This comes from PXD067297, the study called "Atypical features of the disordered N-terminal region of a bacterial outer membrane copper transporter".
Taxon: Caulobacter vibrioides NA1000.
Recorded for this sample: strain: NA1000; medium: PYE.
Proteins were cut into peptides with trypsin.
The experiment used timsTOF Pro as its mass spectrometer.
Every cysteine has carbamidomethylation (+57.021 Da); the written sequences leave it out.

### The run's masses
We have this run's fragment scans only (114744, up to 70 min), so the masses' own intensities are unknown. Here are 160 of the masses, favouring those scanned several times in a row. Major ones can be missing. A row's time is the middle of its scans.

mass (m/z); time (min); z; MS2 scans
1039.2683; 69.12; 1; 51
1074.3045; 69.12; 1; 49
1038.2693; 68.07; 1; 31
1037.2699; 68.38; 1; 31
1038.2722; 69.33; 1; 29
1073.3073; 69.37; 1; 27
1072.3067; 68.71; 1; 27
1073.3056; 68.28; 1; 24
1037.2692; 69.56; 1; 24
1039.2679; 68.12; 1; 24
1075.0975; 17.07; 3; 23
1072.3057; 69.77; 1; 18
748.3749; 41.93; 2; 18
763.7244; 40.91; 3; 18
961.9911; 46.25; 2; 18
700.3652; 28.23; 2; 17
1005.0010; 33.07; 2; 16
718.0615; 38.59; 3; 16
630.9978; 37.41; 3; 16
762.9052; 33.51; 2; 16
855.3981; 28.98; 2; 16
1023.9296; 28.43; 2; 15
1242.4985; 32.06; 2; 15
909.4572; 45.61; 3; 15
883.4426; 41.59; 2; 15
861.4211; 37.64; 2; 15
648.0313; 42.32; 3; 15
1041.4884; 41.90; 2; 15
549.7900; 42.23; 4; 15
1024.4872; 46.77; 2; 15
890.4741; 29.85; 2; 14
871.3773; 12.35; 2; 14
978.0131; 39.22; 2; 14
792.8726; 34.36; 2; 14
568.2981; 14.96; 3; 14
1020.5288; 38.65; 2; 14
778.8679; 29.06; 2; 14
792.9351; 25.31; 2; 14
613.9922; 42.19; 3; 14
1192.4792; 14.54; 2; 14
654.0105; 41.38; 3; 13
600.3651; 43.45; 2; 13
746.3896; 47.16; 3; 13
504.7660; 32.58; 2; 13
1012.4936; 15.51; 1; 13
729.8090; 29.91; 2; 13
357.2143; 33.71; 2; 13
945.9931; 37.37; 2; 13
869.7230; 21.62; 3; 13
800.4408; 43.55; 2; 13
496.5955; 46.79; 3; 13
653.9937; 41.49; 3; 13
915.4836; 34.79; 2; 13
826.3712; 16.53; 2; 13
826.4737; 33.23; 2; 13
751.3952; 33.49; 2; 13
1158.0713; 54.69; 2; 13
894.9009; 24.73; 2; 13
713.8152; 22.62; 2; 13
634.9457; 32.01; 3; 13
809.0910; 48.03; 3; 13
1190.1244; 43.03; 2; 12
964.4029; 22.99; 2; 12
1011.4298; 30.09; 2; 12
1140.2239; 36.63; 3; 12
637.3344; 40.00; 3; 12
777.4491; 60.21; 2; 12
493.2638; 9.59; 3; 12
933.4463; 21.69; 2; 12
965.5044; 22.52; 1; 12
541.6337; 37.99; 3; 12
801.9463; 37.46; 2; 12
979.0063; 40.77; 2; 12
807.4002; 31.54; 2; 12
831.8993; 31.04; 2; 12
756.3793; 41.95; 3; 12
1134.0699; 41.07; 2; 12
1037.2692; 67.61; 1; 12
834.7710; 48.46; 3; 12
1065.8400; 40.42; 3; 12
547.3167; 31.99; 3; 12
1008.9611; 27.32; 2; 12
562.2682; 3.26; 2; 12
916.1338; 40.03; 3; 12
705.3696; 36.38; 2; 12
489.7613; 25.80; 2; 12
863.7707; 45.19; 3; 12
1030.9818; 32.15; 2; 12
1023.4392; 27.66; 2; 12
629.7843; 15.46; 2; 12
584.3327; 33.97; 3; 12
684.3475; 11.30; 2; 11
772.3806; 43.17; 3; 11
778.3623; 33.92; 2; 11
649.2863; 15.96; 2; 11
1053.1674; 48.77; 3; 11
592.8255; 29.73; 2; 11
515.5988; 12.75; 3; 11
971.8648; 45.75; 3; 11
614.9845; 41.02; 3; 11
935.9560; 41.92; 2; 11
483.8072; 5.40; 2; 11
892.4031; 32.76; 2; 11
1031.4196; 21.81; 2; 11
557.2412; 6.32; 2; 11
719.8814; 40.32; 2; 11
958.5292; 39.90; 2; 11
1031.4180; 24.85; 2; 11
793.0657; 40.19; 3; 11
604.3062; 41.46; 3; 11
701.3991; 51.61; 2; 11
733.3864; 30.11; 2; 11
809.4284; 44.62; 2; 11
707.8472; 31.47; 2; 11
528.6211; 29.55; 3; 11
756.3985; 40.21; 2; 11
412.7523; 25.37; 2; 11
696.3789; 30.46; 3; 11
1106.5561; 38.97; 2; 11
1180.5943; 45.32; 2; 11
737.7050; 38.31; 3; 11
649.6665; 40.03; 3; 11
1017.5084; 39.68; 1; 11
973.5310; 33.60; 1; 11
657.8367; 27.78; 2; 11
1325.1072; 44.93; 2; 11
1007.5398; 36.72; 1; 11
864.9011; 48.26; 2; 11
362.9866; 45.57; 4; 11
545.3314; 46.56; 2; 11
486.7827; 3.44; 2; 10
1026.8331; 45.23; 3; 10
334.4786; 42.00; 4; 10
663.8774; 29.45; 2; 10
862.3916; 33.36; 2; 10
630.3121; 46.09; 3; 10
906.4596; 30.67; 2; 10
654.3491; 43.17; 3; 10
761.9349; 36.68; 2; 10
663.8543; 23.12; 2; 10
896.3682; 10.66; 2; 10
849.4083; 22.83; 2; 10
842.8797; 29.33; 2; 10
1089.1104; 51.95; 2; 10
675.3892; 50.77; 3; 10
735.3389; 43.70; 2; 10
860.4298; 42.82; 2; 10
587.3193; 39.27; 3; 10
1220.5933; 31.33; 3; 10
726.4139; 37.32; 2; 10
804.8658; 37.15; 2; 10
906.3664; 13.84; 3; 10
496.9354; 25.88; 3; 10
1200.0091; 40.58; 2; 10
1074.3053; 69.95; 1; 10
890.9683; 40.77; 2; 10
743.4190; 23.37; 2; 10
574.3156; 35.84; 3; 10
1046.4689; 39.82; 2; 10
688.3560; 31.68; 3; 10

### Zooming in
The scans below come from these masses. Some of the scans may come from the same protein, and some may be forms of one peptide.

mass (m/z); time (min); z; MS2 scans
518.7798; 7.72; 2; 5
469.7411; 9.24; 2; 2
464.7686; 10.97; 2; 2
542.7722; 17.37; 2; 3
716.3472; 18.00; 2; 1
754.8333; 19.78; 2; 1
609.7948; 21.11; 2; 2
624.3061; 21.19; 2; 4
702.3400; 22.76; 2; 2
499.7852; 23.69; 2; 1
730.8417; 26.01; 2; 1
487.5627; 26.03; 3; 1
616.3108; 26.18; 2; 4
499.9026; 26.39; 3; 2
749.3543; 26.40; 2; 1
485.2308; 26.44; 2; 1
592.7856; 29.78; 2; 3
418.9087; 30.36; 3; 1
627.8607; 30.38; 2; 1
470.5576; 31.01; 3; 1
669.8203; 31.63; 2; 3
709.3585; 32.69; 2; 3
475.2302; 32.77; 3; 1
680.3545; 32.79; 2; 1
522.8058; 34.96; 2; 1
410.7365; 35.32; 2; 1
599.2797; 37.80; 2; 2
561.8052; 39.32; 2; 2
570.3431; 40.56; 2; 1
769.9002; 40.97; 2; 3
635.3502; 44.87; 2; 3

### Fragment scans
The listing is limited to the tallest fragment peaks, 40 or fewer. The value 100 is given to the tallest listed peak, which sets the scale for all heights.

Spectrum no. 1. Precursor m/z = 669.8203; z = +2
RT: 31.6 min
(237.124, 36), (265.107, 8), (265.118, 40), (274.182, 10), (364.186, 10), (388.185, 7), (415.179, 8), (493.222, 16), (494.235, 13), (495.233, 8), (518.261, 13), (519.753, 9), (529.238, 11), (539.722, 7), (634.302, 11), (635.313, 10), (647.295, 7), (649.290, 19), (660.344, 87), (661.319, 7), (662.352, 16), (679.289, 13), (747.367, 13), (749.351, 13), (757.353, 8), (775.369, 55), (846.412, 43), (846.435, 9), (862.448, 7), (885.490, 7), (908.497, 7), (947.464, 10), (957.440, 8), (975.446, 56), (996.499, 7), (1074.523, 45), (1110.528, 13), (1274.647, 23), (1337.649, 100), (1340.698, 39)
What each peak is:
- 660.34: y6
- 775.37: y7
- 388.19: y7++
- 846.41: y8
- 975.45: y9
- 1074.52: y10
- 265.12: b2
- 364.19: b3
- 493.22: b4
- 679.29: b6
- 757.35: y7-H2O
- 957.44: y9-H2O
- 237.12: a2
- 415.18: int VEAD
Proposed sequence: TYVEADPFSRPG [high, 90%]
From: DUF4136 domain-containing protein (CCNA_00124, A0A0H3C597)

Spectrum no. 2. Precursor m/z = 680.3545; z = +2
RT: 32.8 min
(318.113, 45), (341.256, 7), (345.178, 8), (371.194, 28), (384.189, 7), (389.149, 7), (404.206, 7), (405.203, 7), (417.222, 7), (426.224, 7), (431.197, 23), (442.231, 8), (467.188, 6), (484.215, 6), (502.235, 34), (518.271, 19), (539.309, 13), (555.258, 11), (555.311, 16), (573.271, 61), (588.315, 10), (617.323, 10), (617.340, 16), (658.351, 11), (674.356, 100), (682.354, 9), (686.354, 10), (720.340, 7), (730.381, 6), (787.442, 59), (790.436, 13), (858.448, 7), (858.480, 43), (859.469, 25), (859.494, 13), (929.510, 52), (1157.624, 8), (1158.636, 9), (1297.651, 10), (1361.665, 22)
What each peak is:
- 417.22: y3
- 518.27: y4
- 617.34: y5
- 674.36: y6
- 787.44: y7
- 858.48: y8
- 929.51: y9
- 1157.62: y11
- 318.11: b3
- 431.20: b4
- 502.24: b5
- 573.27: b6
- 686.35: b7
- 555.26: b6-H2O
- 371.19: int ADIA
- 1158.64: y11 13C
Proposed sequence: MADIAAIGVTNQR [very high, 99%]
From: Glycerol kinase (glpK, A0A0H3C917)

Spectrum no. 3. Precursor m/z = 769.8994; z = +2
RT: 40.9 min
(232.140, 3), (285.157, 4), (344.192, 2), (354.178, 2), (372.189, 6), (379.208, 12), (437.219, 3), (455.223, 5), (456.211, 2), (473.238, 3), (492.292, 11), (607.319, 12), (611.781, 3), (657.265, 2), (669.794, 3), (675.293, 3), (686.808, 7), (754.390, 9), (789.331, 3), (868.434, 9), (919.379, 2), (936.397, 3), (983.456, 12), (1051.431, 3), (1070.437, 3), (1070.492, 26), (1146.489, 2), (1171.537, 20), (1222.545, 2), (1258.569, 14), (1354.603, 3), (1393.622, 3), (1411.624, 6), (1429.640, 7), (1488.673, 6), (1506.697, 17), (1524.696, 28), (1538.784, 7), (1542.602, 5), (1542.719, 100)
What each peak is: nothing assigned
Proposed sequence: YGLEGGAIYALGGAAR [low, 60%]
From: NAD(FAD)-utilizing dehydrogenase (CCNA_00674, A0A0H3C4C5), if the peptide is right

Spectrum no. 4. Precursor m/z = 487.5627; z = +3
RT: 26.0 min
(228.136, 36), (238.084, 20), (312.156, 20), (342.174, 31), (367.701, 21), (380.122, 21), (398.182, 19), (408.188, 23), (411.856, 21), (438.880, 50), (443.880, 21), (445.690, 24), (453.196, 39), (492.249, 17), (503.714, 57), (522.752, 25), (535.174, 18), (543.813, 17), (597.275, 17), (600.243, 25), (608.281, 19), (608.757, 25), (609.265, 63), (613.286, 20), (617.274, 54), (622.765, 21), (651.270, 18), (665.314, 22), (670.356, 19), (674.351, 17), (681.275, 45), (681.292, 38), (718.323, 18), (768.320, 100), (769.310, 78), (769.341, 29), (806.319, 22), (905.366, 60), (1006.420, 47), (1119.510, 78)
What each peak is:
- 681.29: y5
- 768.32: y6
- 905.37: y7
- 453.20: y7++
- 1006.42: y8
- 503.71: y8++
- 1119.51: y9
- 617.27: y10++
- 411.86: y10+++
- 228.14: b3
- 342.17: b4
- 608.28: y10-H2O++
- 608.76: y10-NH3++
- 665.31: y11-NH3++
Proposed sequence: GGLNLTHSEDFDR [very high, 99%]
From: NAD(FAD)-utilizing dehydrogenase (CCNA_00674, A0A0H3C4C5)

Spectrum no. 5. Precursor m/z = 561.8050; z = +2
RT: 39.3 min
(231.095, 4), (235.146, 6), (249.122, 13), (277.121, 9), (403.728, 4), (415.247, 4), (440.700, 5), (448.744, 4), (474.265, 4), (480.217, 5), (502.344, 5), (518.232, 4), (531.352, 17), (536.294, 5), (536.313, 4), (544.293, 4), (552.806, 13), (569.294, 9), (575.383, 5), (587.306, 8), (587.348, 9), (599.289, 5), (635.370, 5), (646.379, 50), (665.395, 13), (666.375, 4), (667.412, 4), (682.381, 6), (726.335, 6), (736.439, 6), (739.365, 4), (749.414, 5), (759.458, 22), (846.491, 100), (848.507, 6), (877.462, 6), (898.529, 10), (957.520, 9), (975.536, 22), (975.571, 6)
What each peak is:
- 531.35: y5
- 646.38: y6
- 759.46: y7
- 846.49: y8
- 975.54: y9
- 277.12: b2
- 957.52: y9-H2O
- 249.12: a2
- 552.81: prec-H2O++
Proposed sequence: FESLDGLTLK [very high, 99%]
From: NAD(FAD)-utilizing dehydrogenase (CCNA_00674, A0A0H3C4C5)

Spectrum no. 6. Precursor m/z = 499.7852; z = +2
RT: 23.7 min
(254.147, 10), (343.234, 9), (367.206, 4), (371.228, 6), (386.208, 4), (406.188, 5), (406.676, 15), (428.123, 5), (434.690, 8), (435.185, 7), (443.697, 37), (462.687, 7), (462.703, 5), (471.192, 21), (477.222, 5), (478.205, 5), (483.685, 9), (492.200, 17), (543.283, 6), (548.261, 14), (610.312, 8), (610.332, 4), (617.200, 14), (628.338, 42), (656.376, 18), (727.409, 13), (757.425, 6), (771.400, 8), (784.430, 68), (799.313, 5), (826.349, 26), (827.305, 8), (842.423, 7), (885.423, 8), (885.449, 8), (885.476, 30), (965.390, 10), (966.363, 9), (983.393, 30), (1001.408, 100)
What each peak is:
- 628.34: y5
- 727.41: y6
- 784.43: y7
- 885.48: y8
- 371.23: b4
- 610.33: y5-H2O
- 254.15: b3-H2O
- 343.23: a4
Proposed sequence: LTGVQPLDR [very high, 99%]
From: NAD(FAD)-utilizing dehydrogenase (CCNA_00674, A0A0H3C4C5)

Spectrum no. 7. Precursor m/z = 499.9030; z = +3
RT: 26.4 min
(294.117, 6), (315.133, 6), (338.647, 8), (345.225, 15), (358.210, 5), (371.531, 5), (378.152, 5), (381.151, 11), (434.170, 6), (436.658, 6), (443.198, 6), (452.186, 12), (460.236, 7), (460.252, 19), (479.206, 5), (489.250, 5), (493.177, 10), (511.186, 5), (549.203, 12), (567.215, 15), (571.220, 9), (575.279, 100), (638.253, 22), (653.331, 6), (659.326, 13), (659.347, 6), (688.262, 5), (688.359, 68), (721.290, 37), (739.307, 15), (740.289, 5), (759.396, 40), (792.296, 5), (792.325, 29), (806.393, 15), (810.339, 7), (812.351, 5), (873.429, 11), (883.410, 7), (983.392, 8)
What each peak is:
- 345.23: y3
- 460.25: y4
- 575.28: y5
- 688.36: y6
- 759.40: y7
- 381.15: b3
- 452.19: b4
- 567.22: b5
- 638.25: b6
- 739.31: b7
- 810.34: b8
- 549.20: b5-H2O
- 721.29: b7-H2O
- 792.33: b8-H2O
- 315.13: int QAD
Proposed sequence: DHQADATALDDLGR [very high, 99%]
From: Na(+)/H(+) antiporter NhaA (nhaA, Q9AAZ2)

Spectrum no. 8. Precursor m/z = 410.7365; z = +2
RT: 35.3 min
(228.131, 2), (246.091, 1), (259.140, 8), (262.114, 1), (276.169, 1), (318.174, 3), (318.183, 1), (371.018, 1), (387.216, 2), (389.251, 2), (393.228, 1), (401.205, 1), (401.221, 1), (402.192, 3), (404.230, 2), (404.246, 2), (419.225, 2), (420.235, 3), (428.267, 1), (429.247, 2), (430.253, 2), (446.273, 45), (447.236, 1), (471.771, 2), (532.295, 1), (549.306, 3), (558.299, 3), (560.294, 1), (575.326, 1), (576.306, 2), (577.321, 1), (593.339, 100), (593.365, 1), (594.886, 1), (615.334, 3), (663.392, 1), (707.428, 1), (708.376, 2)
What each peak is:
- 276.17: y2
- 389.25: y3
- 446.27: y4
- 593.34: y5
- 228.13: b3
- 259.14: y2-NH3
- 428.27: y4-H2O
- 429.25: y4-NH3
- 575.33: y5-H2O
- 576.31: y5-NH3
- 318.18: int GIF
Proposed sequence: GGIFGLTR [very high, 99%]
From: Glycerol kinase (glpK, A0A0H3C917)

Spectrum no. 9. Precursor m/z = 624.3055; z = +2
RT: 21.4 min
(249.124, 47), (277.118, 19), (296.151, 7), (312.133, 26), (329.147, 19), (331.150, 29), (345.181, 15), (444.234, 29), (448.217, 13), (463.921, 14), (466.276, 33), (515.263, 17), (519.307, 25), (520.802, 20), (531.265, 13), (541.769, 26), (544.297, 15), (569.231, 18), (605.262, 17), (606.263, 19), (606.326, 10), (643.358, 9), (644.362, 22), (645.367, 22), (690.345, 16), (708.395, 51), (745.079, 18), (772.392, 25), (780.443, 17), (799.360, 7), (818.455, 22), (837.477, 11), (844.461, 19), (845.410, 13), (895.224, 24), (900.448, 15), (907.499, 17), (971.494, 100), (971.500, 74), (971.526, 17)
What each peak is:
- 643.36: y5
- 772.39: y6
- 900.45: y8
- 971.50: y9
- 277.12: b2
- 605.26: b6
- 466.28: y4-CH4SO
- 907.50: y9-CH4SO
- 541.77: y10-H2O++
- 249.12: a2
- 329.15: int EAGA
Proposed sequence: FEAGAEIVM(+15.99)HK [high, 90%]
From: DUF4136 domain-containing protein (CCNA_00124, A0A0H3C597)

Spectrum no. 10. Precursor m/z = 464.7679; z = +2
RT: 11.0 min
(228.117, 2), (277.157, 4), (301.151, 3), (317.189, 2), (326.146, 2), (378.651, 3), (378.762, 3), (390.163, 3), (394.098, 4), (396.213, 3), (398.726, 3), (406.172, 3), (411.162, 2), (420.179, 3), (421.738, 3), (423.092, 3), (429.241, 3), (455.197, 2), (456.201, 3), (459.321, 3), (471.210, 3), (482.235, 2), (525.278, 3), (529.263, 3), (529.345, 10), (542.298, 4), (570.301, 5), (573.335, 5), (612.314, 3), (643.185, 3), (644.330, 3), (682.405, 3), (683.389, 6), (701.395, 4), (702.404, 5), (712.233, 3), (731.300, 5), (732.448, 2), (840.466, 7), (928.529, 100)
What each peak is:
- 529.35: y5
- 701.40: y7
- 570.30: b6
- 683.39: b7
- 840.47: y8-NH3
- 928.53: prec
Proposed sequence: ARGDAVIAR [high, 90%]
From: NAD(FAD)-utilizing dehydrogenase (CCNA_00674, A0A0H3C4C5)

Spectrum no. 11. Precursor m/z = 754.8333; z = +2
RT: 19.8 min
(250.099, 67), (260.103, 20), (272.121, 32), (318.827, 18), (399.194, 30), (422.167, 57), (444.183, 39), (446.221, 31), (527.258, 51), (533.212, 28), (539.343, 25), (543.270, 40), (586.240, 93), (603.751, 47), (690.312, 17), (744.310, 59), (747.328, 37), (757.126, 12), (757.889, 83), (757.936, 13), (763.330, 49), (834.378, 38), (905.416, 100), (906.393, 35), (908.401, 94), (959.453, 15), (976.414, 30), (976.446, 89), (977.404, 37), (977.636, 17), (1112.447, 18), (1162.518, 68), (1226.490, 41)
What each peak is:
- 399.19: y3
- 527.26: y4
- 690.31: y5
- 747.33: y6
- 834.38: y7
- 905.42: y8
- 976.45: y9
- 1162.52: y10
- 260.10: b3
- 533.21: b5
- 586.24: b6-H2O
- 744.31: b8-H2O
Proposed sequence: MAGSWAASGYQDHK [very high, 99%]
From: a variant or close relative of Cobyric acid synthase (cobQ, A0A0H3C8A6)

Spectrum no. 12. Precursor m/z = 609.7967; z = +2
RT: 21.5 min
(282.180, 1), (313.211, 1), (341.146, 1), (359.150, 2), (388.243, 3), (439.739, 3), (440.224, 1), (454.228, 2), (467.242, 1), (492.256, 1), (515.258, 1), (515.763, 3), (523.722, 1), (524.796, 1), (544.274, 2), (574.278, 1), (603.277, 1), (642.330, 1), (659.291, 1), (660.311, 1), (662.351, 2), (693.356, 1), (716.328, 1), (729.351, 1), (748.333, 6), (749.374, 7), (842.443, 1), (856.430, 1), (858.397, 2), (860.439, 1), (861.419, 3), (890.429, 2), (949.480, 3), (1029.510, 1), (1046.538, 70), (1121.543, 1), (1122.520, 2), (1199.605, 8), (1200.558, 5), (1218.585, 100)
What each peak is:
- 388.24: y3
- 949.48: y8
- 1046.54: y9
- 341.15: b4
- 454.23: b5
- 716.33: b7
- 313.21: y2-H2O
- 748.33: y6-NH3
- 860.44: y7-H2O
- 861.42: y7-NH3
- 1029.51: y9-NH3
- 515.26: y9-NH3++
- 1218.59: prec
- 282.18: int PAL
- 544.27: int PALFD
Proposed sequence: GDPALFDDGRR [very high, 99%]
From: Cobyric acid synthase (cobQ, A0A0H3C8A6)

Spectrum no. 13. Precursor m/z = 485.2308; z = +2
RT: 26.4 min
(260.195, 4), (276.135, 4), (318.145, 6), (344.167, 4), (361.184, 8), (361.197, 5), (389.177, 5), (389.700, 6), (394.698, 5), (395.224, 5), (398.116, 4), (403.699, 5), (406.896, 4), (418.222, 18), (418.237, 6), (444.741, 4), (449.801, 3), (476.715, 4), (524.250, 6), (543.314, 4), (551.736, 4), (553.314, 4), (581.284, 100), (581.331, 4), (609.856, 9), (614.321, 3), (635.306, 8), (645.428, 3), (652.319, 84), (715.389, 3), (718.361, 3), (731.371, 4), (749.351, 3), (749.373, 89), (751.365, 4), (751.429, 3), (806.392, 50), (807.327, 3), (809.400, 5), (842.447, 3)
What each peak is:
- 361.20: y2
- 418.22: y3
- 581.28: y4
- 652.32: y5
- 749.37: y6
- 806.39: y7
- 403.70: y7++
- 318.15: b3
- 389.18: b4
- 344.17: y2-NH3
- 361.18: a4
- 476.72: prec-NH3++
Proposed sequence: YGPAYGWR [very high, 99%]
From: DUF4136 domain-containing protein (CCNA_00124, A0A0H3C597)

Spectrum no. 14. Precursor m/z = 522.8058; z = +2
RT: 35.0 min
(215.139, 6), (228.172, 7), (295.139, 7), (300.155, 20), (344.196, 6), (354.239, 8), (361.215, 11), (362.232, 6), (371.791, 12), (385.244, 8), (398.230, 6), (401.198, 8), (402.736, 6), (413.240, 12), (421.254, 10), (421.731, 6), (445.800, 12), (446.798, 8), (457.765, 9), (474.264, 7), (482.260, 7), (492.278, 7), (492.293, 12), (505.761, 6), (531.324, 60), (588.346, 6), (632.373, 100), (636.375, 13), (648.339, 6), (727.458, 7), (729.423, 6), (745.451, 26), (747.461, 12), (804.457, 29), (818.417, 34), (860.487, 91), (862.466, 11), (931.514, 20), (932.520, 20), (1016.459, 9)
What each peak is:
- 361.22: y3
- 531.32: y5
- 632.37: y6
- 745.45: y7
- 860.49: y8
- 931.51: y9
- 300.16: b3
- 413.24: b4
- 344.20: y3-NH3
- 727.46: y7-H2O
- 385.24: a4
- 215.14: int LT
- 932.52: y9 13C
Proposed sequence: LADLTGLSVR [very high, 99%]
From: Glycerol kinase (glpK, A0A0H3C917)

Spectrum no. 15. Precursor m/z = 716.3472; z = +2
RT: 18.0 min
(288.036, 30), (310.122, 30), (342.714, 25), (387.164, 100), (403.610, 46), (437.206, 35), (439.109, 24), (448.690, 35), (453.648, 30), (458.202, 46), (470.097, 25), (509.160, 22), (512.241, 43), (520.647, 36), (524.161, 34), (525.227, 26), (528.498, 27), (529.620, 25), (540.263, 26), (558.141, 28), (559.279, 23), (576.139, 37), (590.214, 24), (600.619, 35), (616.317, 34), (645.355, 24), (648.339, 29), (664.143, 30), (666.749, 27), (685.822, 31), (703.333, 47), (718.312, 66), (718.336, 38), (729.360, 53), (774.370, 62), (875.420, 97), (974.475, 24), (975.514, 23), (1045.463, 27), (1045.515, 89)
What each peak is:
- 703.33: y7
- 774.37: y8
- 875.42: y9
- 974.48: y10
- 1045.52: y11
- 387.16: b4
- 458.20: b5
- 729.36: b8
Proposed sequence: SNNAAVTADGGEIGR [high, 85%]
From: Cobyric acid synthase (cobQ, A0A0H3C8A6)

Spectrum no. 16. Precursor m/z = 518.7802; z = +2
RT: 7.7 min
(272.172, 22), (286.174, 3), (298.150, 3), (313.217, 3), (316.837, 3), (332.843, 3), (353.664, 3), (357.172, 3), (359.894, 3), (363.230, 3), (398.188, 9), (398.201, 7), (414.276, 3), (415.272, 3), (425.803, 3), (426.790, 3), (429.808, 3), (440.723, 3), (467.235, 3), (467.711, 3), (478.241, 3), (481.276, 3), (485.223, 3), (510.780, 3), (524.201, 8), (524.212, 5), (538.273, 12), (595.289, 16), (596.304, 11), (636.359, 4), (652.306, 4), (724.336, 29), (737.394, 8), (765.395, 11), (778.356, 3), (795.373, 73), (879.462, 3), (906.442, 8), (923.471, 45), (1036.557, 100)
What each peak is:
- 272.17: y2
- 538.27: y4
- 595.29: y5
- 298.15: y5++
- 724.34: y6
- 795.37: y7
- 398.19: y7++
- 923.47: y8
- 636.36: b6
- 765.40: b7
- 353.66: y6-H2O++
- 778.36: y7-NH3
- 906.44: y8-NH3
- 481.28: b5-H2O
- 737.39: a7
- 1036.56: prec
Proposed sequence: LKAEGHEPR [very high, 99%]
From: Glycerol kinase (glpK, A0A0H3C917)

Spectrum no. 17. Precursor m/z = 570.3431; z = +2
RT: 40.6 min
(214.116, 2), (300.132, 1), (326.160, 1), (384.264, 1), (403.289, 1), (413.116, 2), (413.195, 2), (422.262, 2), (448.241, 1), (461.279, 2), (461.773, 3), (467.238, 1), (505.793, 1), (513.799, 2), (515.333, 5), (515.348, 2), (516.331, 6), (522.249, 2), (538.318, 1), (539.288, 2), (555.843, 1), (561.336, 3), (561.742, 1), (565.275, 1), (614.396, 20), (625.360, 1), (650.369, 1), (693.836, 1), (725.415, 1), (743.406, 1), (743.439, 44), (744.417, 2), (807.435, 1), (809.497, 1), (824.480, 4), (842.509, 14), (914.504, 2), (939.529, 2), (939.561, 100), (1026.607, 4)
What each peak is:
- 515.33: y4
- 614.40: y5
- 743.44: y6
- 842.51: y7
- 939.56: y8
- 1026.61: y9
- 513.80: y9++
- 625.36: b6
- 384.26: y3-NH3
- 461.28: y8-H2O++
- 461.77: y8-NH3++
- 561.34: prec-H2O++
- 214.12: int VN
Proposed sequence: LSPVEVNLLR [very high, 99%]
From: NAD(FAD)-utilizing dehydrogenase (CCNA_00674, A0A0H3C4C5)

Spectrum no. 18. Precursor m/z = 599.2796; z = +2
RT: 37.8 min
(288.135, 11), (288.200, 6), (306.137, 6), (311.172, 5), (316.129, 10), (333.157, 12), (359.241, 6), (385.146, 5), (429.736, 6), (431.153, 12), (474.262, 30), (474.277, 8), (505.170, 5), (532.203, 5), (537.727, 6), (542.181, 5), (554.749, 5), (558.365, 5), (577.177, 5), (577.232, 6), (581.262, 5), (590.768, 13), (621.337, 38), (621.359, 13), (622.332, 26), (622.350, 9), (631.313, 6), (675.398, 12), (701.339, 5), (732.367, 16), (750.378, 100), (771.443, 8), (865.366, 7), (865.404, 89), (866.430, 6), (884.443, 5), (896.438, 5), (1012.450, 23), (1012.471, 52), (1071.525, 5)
What each peak is:
- 288.20: y2
- 359.24: y3
- 474.26: y4
- 621.34: y5
- 311.17: y5++
- 750.38: y6
- 865.40: y7
- 1012.47: y8
- 333.16: b3
- 577.23: b5
- 732.37: y6-H2O
- 554.75: y9-H2O++
- 316.13: b3-NH3
- 431.15: b4-NH3
- 590.77: prec-NH3++
Proposed sequence: ANFDEFDALR [very high, 99%]
From: Cobyric acid synthase (cobQ, A0A0H3C8A6)

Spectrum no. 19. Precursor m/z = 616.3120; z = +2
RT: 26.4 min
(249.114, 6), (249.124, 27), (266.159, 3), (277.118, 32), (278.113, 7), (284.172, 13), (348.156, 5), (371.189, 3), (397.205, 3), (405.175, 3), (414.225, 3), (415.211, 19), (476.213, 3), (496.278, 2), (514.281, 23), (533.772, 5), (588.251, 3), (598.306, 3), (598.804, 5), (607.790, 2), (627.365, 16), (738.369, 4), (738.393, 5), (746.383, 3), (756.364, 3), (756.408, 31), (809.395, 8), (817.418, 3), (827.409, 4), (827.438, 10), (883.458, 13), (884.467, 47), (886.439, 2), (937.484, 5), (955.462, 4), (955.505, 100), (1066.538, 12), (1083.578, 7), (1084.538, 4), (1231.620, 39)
Compared with scan 9, the neutral mass is about 15.99 Da lighter. Recurring here: scan 9's b2. Moved by the same mass: scan 9's y5 to 627.37, y6 to 756.41, y8 to 884.47, y9 to 955.51.
What each peak is:
- 284.17: y2
- 415.21: y3
- 514.28: y4
- 627.37: y5
- 756.41: y6
- 827.44: y7
- 414.23: y7++
- 884.47: y8
- 955.51: y9
- 1084.54: y10
- 277.12: b2
- 348.16: b3
- 405.18: b4
- 476.21: b5
- 817.42: b8
- 266.16: y2-H2O
- 738.39: y6-H2O
- 937.48: y9-H2O
- 1066.54: y10-H2O
- 533.77: y10-H2O++
- 249.12: a2
- 607.79: prec-NH3++
- 1231.62: prec
- 371.19: int GAEI
Proposed sequence: FEAGAEIVMHK [very high, 99%]
From: DUF4136 domain-containing protein (CCNA_00124, A0A0H3C597)

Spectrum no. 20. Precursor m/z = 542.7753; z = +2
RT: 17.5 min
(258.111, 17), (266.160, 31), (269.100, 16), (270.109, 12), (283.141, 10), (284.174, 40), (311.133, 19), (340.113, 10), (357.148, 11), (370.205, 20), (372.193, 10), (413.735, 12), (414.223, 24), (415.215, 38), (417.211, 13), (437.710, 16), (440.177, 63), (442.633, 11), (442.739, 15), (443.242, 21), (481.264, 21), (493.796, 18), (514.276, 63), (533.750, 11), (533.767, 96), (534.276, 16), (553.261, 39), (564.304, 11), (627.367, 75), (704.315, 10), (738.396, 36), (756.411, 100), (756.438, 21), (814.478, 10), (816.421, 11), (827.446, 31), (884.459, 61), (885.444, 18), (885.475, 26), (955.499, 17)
Relative to scan 19, the neutral mass is about 147.07 Da lighter. Recurring here: that scan's y3, y4, y5, y6, y7, y7++, y8 and y9.
What each peak is:
- 284.17: y2
- 415.22: y3
- 514.28: y4
- 627.37: y5
- 756.41: y6
- 827.45: y7
- 414.22: y7++
- 884.46: y8
- 442.74: y8++
- 955.50: y9
- 258.11: b3
- 266.16: y2-H2O
- 738.40: y6-H2O
- 311.13: b4-H2O
- 440.18: b5-H2O
- 553.26: b6-H2O
- 533.77: prec-H2O++
- 481.26: int IVMH
Proposed sequence: EAGAEIVMHK [very high, 99%]
From: DUF4136 domain-containing protein (CCNA_00124, A0A0H3C597)

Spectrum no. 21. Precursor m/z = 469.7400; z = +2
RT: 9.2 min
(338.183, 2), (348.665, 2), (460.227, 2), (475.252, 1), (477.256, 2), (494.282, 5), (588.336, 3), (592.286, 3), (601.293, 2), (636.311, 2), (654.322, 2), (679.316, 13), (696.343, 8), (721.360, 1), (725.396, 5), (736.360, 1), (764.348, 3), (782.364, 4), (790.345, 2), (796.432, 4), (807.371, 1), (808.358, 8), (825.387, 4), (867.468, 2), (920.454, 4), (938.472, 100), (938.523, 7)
What each peak is:
- 338.18: y2
- 494.28: y3
- 696.34: y5
- 825.39: y6
- 601.29: b5
- 764.35: b6
- 477.26: y3-NH3
- 592.29: y4-NH3
- 679.32: y5-NH3
- 807.37: y6-H2O
- 808.36: y6-NH3
- 736.36: a6
- 938.47: prec
Proposed sequence: LESDRYR [very high, 99%]
From: DUF4136 domain-containing protein (CCNA_00124, A0A0H3C597)
Another precursor seems to contribute: AAAHLEAGAK, 2+, precursor 469.76. Ions: y5 475.25, y6 588.34, b8 721.36, y7 725.40, y8 796.43, y9 867.47

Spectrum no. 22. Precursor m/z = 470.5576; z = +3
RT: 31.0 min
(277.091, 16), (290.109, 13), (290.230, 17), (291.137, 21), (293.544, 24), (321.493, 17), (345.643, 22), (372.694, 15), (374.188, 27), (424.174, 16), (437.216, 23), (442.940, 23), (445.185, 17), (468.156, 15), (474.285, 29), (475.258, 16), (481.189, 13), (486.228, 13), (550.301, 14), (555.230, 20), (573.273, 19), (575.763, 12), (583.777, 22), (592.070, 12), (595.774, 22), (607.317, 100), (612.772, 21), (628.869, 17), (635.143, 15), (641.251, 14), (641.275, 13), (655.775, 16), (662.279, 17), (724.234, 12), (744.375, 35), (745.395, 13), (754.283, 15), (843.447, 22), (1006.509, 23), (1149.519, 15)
What each peak is:
- 437.22: y3
- 550.30: y4
- 607.32: y5
- 744.38: y6
- 372.69: y6++
- 843.45: y7
- 1006.51: y8
- 583.78: y9++
- 1149.52: y9-NH3
- 468.16: int SGCY
Proposed sequence: VSGCYVHGLFDR [very high, 99%]
From: a variant or close relative of Cobyric acid synthase (cobQ, A0A0H3C8A6)

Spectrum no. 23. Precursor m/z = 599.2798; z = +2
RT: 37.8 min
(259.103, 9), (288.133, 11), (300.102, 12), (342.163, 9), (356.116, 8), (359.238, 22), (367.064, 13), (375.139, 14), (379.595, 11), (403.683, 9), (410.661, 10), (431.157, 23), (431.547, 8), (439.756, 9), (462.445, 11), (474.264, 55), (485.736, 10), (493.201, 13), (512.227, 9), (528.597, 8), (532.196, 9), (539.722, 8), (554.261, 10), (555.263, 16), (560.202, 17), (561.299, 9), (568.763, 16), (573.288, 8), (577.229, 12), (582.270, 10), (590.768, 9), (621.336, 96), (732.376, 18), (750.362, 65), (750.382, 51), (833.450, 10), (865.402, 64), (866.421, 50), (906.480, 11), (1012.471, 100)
The same precursor as scan 18 and at about the same time. The peaks in common include scan 18's b5, y3, y4, y5, y6, y7 and y8.
What each peak is:
- 359.24: y3
- 474.26: y4
- 621.34: y5
- 750.38: y6
- 865.40: y7
- 1012.47: y8
- 577.23: b5
- 732.38: y6-H2O
- 431.16: b4-NH3
- 560.20: b5-NH3
- 590.77: prec-NH3++
Proposed sequence: ANFDEFDALR [very high, 99%]
From: Cobyric acid synthase (cobQ, A0A0H3C8A6)

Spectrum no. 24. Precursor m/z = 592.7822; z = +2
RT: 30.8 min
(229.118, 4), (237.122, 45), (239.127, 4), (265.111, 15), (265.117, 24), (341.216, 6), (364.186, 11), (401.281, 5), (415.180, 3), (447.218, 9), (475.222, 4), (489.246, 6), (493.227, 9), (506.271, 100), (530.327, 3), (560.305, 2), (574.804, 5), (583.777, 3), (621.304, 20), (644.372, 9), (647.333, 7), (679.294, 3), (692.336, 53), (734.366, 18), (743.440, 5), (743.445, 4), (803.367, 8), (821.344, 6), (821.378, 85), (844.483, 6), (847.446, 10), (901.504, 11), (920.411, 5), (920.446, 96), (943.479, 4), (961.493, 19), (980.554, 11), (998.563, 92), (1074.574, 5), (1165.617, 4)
Relative to scan 1, the neutral mass is about 154.08 Da lighter. Shared peaks include that scan's b2, b3, b4 and b6. Shifted by that mass: that scan's y6 to 506.27 (y4 here), y7 to 621.30 (y5 here), y8 to 692.34 (y6 here), y9 to 821.38 (y7 here), y10 to 920.45 (y8 here).
What each peak is:
- 506.27: y4
- 621.30: y5
- 692.34: y6
- 821.38: y7
- 920.45: y8
- 265.12: b2
- 364.19: b3
- 493.23: b4
- 679.29: b6
- 489.25: y4-NH3
- 803.37: y7-H2O
- 475.22: b4-H2O
- 237.12: a2
- 583.78: prec-H2O++
- 229.12: int VE
- 415.18: int VEAD
Proposed sequence: TYVEADPFSR [very high, 99%]
From: DUF4136 domain-containing protein (CCNA_00124, A0A0H3C597)

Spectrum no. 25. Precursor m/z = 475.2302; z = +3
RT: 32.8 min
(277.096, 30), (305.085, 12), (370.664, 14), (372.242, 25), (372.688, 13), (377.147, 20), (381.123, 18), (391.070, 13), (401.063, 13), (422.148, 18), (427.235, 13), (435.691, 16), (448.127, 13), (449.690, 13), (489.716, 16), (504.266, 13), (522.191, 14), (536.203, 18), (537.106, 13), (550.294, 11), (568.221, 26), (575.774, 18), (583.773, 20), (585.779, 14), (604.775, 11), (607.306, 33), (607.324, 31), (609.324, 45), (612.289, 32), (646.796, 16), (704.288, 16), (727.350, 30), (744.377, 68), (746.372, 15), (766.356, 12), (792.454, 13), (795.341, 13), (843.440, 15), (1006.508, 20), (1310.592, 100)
What each peak is:
- 550.29: y4
- 607.32: y5
- 744.38: y6
- 372.69: y6++
- 843.44: y7
- 1006.51: y8
- 583.77: y9++
- 612.29: y10++
- 1310.59: y11
- 727.35: y6-NH3
- 646.80: y11-H2O++
- 381.12: int GCY
Proposed sequence: ISGCYVHGLFDR [very high, 99%]
From: Cobyric acid synthase (cobQ, A0A0H3C8A6)

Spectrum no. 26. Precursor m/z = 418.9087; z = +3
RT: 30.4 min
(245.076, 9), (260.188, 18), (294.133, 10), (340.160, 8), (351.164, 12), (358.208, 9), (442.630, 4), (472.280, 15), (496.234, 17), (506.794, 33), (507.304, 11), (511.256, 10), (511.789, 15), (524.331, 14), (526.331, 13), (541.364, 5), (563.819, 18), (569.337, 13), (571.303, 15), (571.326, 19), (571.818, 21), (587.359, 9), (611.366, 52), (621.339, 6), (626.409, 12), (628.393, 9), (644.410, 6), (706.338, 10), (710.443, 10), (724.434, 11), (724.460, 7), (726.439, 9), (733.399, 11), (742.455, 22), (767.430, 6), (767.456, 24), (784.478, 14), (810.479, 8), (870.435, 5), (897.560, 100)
What each peak is:
- 541.36: y4
- 628.39: y5
- 784.48: y7
- 897.56: y8
- 506.79: y9++
- 571.33: y10++
- 524.33: y4-NH3
- 611.37: y5-NH3
- 710.44: y6-NH3
- 767.46: y7-NH3
- 245.08: int ED
Proposed sequence: LEDLGVSLRPR [very high, 99%]
From: NAD(FAD)-utilizing dehydrogenase (CCNA_00674, A0A0H3C4C5)

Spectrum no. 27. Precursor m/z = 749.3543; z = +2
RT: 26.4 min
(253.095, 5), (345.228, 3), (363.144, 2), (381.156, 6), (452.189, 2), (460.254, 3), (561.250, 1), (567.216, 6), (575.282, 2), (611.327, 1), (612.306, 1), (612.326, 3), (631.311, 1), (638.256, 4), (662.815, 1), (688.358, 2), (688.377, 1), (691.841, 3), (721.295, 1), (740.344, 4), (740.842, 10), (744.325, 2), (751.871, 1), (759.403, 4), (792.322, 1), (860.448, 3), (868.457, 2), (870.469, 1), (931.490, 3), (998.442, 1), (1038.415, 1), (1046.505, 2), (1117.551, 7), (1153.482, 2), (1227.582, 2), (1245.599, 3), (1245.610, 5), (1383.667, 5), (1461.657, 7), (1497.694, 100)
Same neutral mass as scan 7, in a different charge state and at about the same time. Recurring here: that scan's b4, b5, b6, y3, y4, y5, y6 and y7.
What each peak is:
- 345.23: y3
- 460.25: y4
- 575.28: y5
- 688.36: y6
- 759.40: y7
- 860.45: y8
- 931.49: y9
- 1046.51: y10
- 1117.55: y11
- 1245.61: y12
- 691.84: y13++
- 253.10: b2
- 381.16: b3
- 452.19: b4
- 567.22: b5
- 638.26: b6
- 1153.48: b11
- 363.14: b3-H2O
- 721.30: b7-H2O
- 792.32: b8-H2O
- 740.34: prec-H2O++
- 740.84: prec-NH3++
- 1497.69: prec
Proposed sequence: DHQADATALDDLGR [very high, 99%]
From: Na(+)/H(+) antiporter NhaA (nhaA, Q9AAZ2)

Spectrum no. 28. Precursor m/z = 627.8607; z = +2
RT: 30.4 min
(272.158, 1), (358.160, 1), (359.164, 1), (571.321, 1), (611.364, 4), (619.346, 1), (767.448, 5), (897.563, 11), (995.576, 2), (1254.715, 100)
What each peak is:
- 897.56: y8
- 571.32: y10++
- 358.16: b3
- 611.36: y5-NH3
- 767.45: y7-NH3
- 995.58: y9-NH3
- 619.35: prec-NH3++
- 1254.72: prec
Proposed sequence: LEDLGVSLRPR [low, 60%]
From: NAD(FAD)-utilizing dehydrogenase (CCNA_00674, A0A0H3C4C5), if the peptide is right

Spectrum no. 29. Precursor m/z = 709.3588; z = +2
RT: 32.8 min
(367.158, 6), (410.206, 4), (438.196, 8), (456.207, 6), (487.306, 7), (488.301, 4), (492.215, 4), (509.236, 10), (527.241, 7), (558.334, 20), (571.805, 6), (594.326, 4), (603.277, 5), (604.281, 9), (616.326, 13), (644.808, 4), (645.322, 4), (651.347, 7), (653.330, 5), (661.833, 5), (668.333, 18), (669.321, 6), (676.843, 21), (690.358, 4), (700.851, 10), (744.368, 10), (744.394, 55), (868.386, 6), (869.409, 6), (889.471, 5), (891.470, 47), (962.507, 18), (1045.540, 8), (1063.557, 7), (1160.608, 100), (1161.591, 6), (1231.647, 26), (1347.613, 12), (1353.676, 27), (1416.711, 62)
What each peak is:
- 487.31: y4
- 558.33: y5
- 744.39: y7
- 891.47: y8
- 962.51: y9
- 1063.56: y10
- 1160.61: y11
- 1231.65: y12
- 616.33: y12++
- 456.21: b5
- 527.24: b6
- 1045.54: y10-H2O
- 571.81: y11-H2O++
- 438.20: b5-H2O
- 509.24: b6-H2O
- 700.85: prec-NH3++
- 603.28: int PTAFGE
Proposed sequence: ADAPTAFGEAAQLR [very high, 99%]
From: Glycerol kinase (glpK, A0A0H3C917)

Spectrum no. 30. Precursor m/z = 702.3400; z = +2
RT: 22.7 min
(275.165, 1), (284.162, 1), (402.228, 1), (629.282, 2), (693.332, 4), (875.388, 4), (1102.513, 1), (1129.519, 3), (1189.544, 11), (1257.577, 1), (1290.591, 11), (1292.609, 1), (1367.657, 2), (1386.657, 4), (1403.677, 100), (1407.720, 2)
What each peak is:
- 875.39: y8
- 1102.51: y11
- 1189.54: y12
- 1290.59: y13
- 1129.52: b12
- 1257.58: b13
- 284.16: b3-H2O
- 693.33: prec-H2O++
- 1403.68: prec
Proposed sequence: ITSGAVTGGFSEQK, carrying a sodium ion in place of a proton (+21.982 Da) at an undetermined site [low, 40%]
From: DUF4136 domain-containing protein (CCNA_00124, A0A0H3C597), if the peptide is right

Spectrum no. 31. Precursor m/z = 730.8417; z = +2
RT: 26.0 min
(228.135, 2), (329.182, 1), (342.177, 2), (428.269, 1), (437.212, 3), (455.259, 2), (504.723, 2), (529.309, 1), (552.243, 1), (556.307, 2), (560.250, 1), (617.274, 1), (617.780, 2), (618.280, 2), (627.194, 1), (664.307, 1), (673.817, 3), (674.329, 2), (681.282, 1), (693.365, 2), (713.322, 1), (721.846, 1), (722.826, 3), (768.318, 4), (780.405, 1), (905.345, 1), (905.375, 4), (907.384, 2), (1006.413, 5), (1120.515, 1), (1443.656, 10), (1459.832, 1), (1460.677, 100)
Same neutral mass as scan 4, in a different charge state and at about the same time. Shared peaks include that scan's b3, b4, y5, y6, y7, y8 and y10++.
What each peak is:
- 437.21: y3
- 552.24: y4
- 681.28: y5
- 768.32: y6
- 905.38: y7
- 1006.41: y8
- 560.25: y9++
- 617.27: y10++
- 673.82: y11++
- 228.14: b3
- 342.18: b4
- 455.26: b5
- 556.31: b6
- 693.37: b7
- 780.41: b8
- 721.85: prec-H2O++
- 1460.68: prec
- 329.18: int NLT
- 617.78: y10++ 13C
- 618.28: y10++ 13C2
Proposed sequence: GGLNLTHSEDFDR [very high, 99%]
From: NAD(FAD)-utilizing dehydrogenase (CCNA_00674, A0A0H3C4C5)

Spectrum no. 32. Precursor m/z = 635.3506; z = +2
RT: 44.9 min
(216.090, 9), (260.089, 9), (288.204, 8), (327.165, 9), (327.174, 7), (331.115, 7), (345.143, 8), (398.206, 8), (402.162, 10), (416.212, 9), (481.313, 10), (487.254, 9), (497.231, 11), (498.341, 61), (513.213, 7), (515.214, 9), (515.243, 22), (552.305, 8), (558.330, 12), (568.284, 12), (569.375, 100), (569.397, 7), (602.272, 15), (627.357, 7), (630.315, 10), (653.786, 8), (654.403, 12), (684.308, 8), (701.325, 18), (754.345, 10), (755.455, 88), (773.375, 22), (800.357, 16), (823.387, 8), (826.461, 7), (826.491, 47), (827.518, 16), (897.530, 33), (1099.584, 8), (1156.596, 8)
What each peak is:
- 288.20: y2
- 498.34: y4
- 569.38: y5
- 755.46: y6
- 826.49: y7
- 897.53: y8
- 1099.58: y10
- 1156.60: y11
- 515.24: b6
- 701.33: b7
- 481.31: y4-NH3
- 497.23: b6-H2O
- 754.35: b8-H2O
- 487.25: a6
- 260.09: int GSD
- 345.14: int SDAA
Proposed sequence: LGSDAAWAPLLR [very high, 99%]
From: NAD(FAD)-utilizing dehydrogenase (CCNA_00674, A0A0H3C4C5)

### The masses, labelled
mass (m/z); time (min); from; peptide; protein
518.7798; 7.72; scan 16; LKAEGHEPR; glpK
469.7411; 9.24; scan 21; LESDRYR; DUF4136 domain-containing protein (A0A0H3C597)
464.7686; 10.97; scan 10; ARGDAVIAR; NAD(FAD)-utilizing dehydrogenase (A0A0H3C4C5)
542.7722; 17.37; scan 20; EAGAEIVMHK; DUF4136 domain-containing protein (A0A0H3C597)
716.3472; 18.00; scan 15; SNNAAVTADGGEIGR; cobQ
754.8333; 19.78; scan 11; MAGSWAASGYQDHK; a variant or close relative of cobQ
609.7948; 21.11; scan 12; GDPALFDDGRR; cobQ
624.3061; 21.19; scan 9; FEAGAEIVM(+15.99)HK; DUF4136 domain-containing protein (A0A0H3C597)
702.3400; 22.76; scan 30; ITSGAVTGGFSEQK plus a sodium ion in place of a proton (+21.982 Da), site not determined (only a guess); DUF4136 domain-containing protein (A0A0H3C597), if the peptide is right
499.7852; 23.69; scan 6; LTGVQPLDR; NAD(FAD)-utilizing dehydrogenase (A0A0H3C4C5)
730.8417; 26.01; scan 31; GGLNLTHSEDFDR; NAD(FAD)-utilizing dehydrogenase (A0A0H3C4C5)
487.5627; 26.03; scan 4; GGLNLTHSEDFDR; NAD(FAD)-utilizing dehydrogenase (A0A0H3C4C5)
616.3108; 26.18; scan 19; FEAGAEIVMHK; DUF4136 domain-containing protein (A0A0H3C597)
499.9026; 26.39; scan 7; DHQADATALDDLGR; nhaA
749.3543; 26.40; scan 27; DHQADATALDDLGR; nhaA
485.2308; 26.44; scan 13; YGPAYGWR; DUF4136 domain-containing protein (A0A0H3C597)
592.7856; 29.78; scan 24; TYVEADPFSR; DUF4136 domain-containing protein (A0A0H3C597)
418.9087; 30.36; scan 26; LEDLGVSLRPR; NAD(FAD)-utilizing dehydrogenase (A0A0H3C4C5)
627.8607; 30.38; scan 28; LEDLGVSLRPR (uncertain); NAD(FAD)-utilizing dehydrogenase (A0A0H3C4C5), if the peptide is right
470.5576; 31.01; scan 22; VSGCYVHGLFDR; a variant or close relative of cobQ
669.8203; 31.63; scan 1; TYVEADPFSRPG; DUF4136 domain-containing protein (A0A0H3C597)
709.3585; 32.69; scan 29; ADAPTAFGEAAQLR; glpK
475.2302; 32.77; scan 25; ISGCYVHGLFDR; cobQ
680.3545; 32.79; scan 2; MADIAAIGVTNQR; glpK
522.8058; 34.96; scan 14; LADLTGLSVR; glpK
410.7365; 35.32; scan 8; GGIFGLTR; glpK
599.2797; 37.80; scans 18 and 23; ANFDEFDALR; cobQ
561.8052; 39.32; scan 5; FESLDGLTLK; NAD(FAD)-utilizing dehydrogenase (A0A0H3C4C5)
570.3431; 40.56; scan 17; LSPVEVNLLR; NAD(FAD)-utilizing dehydrogenase (A0A0H3C4C5)
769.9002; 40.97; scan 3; YGLEGGAIYALGGAAR (uncertain); NAD(FAD)-utilizing dehydrogenase (A0A0H3C4C5), if the peptide is right
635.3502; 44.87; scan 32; LGSDAAWAPLLR; NAD(FAD)-utilizing dehydrogenase (A0A0H3C4C5)

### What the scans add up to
- Scans 1, 9, 13, 19, 20, 21 and 24: 6 peptides of DUF4136 domain-containing protein (CCNA_00124, A0A0H3C597). These scans cover residues 45-51, 98-109, 125-132 and 155-165 of its 195 residues. Scan 30 may belong here too.
- Scans 2, 8, 14, 16 and 29: 5 peptides of Glycerol kinase (glpK, A0A0H3C917). These scans cover residues 70-82, 114-122, 360-367, 395-408 and 423-432 of its 496 residues.
- Scans 4, 5, 6, 10, 17, 26, 31 and 32: 7 peptides of NAD(FAD)-utilizing dehydrogenase (CCNA_00674, A0A0H3C4C5). These scans cover residues 63-75, 136-146, 186-197, 242-250, 312-321, 346-354 and 364-373 of its 415 residues. Scans 3 and 28 may belong here too.
- Scans 11, 12, 15, 18, 22, 23 and 25: 6 peptides of Cobyric acid synthase (cobQ, A0A0H3C8A6) or of its close relatives.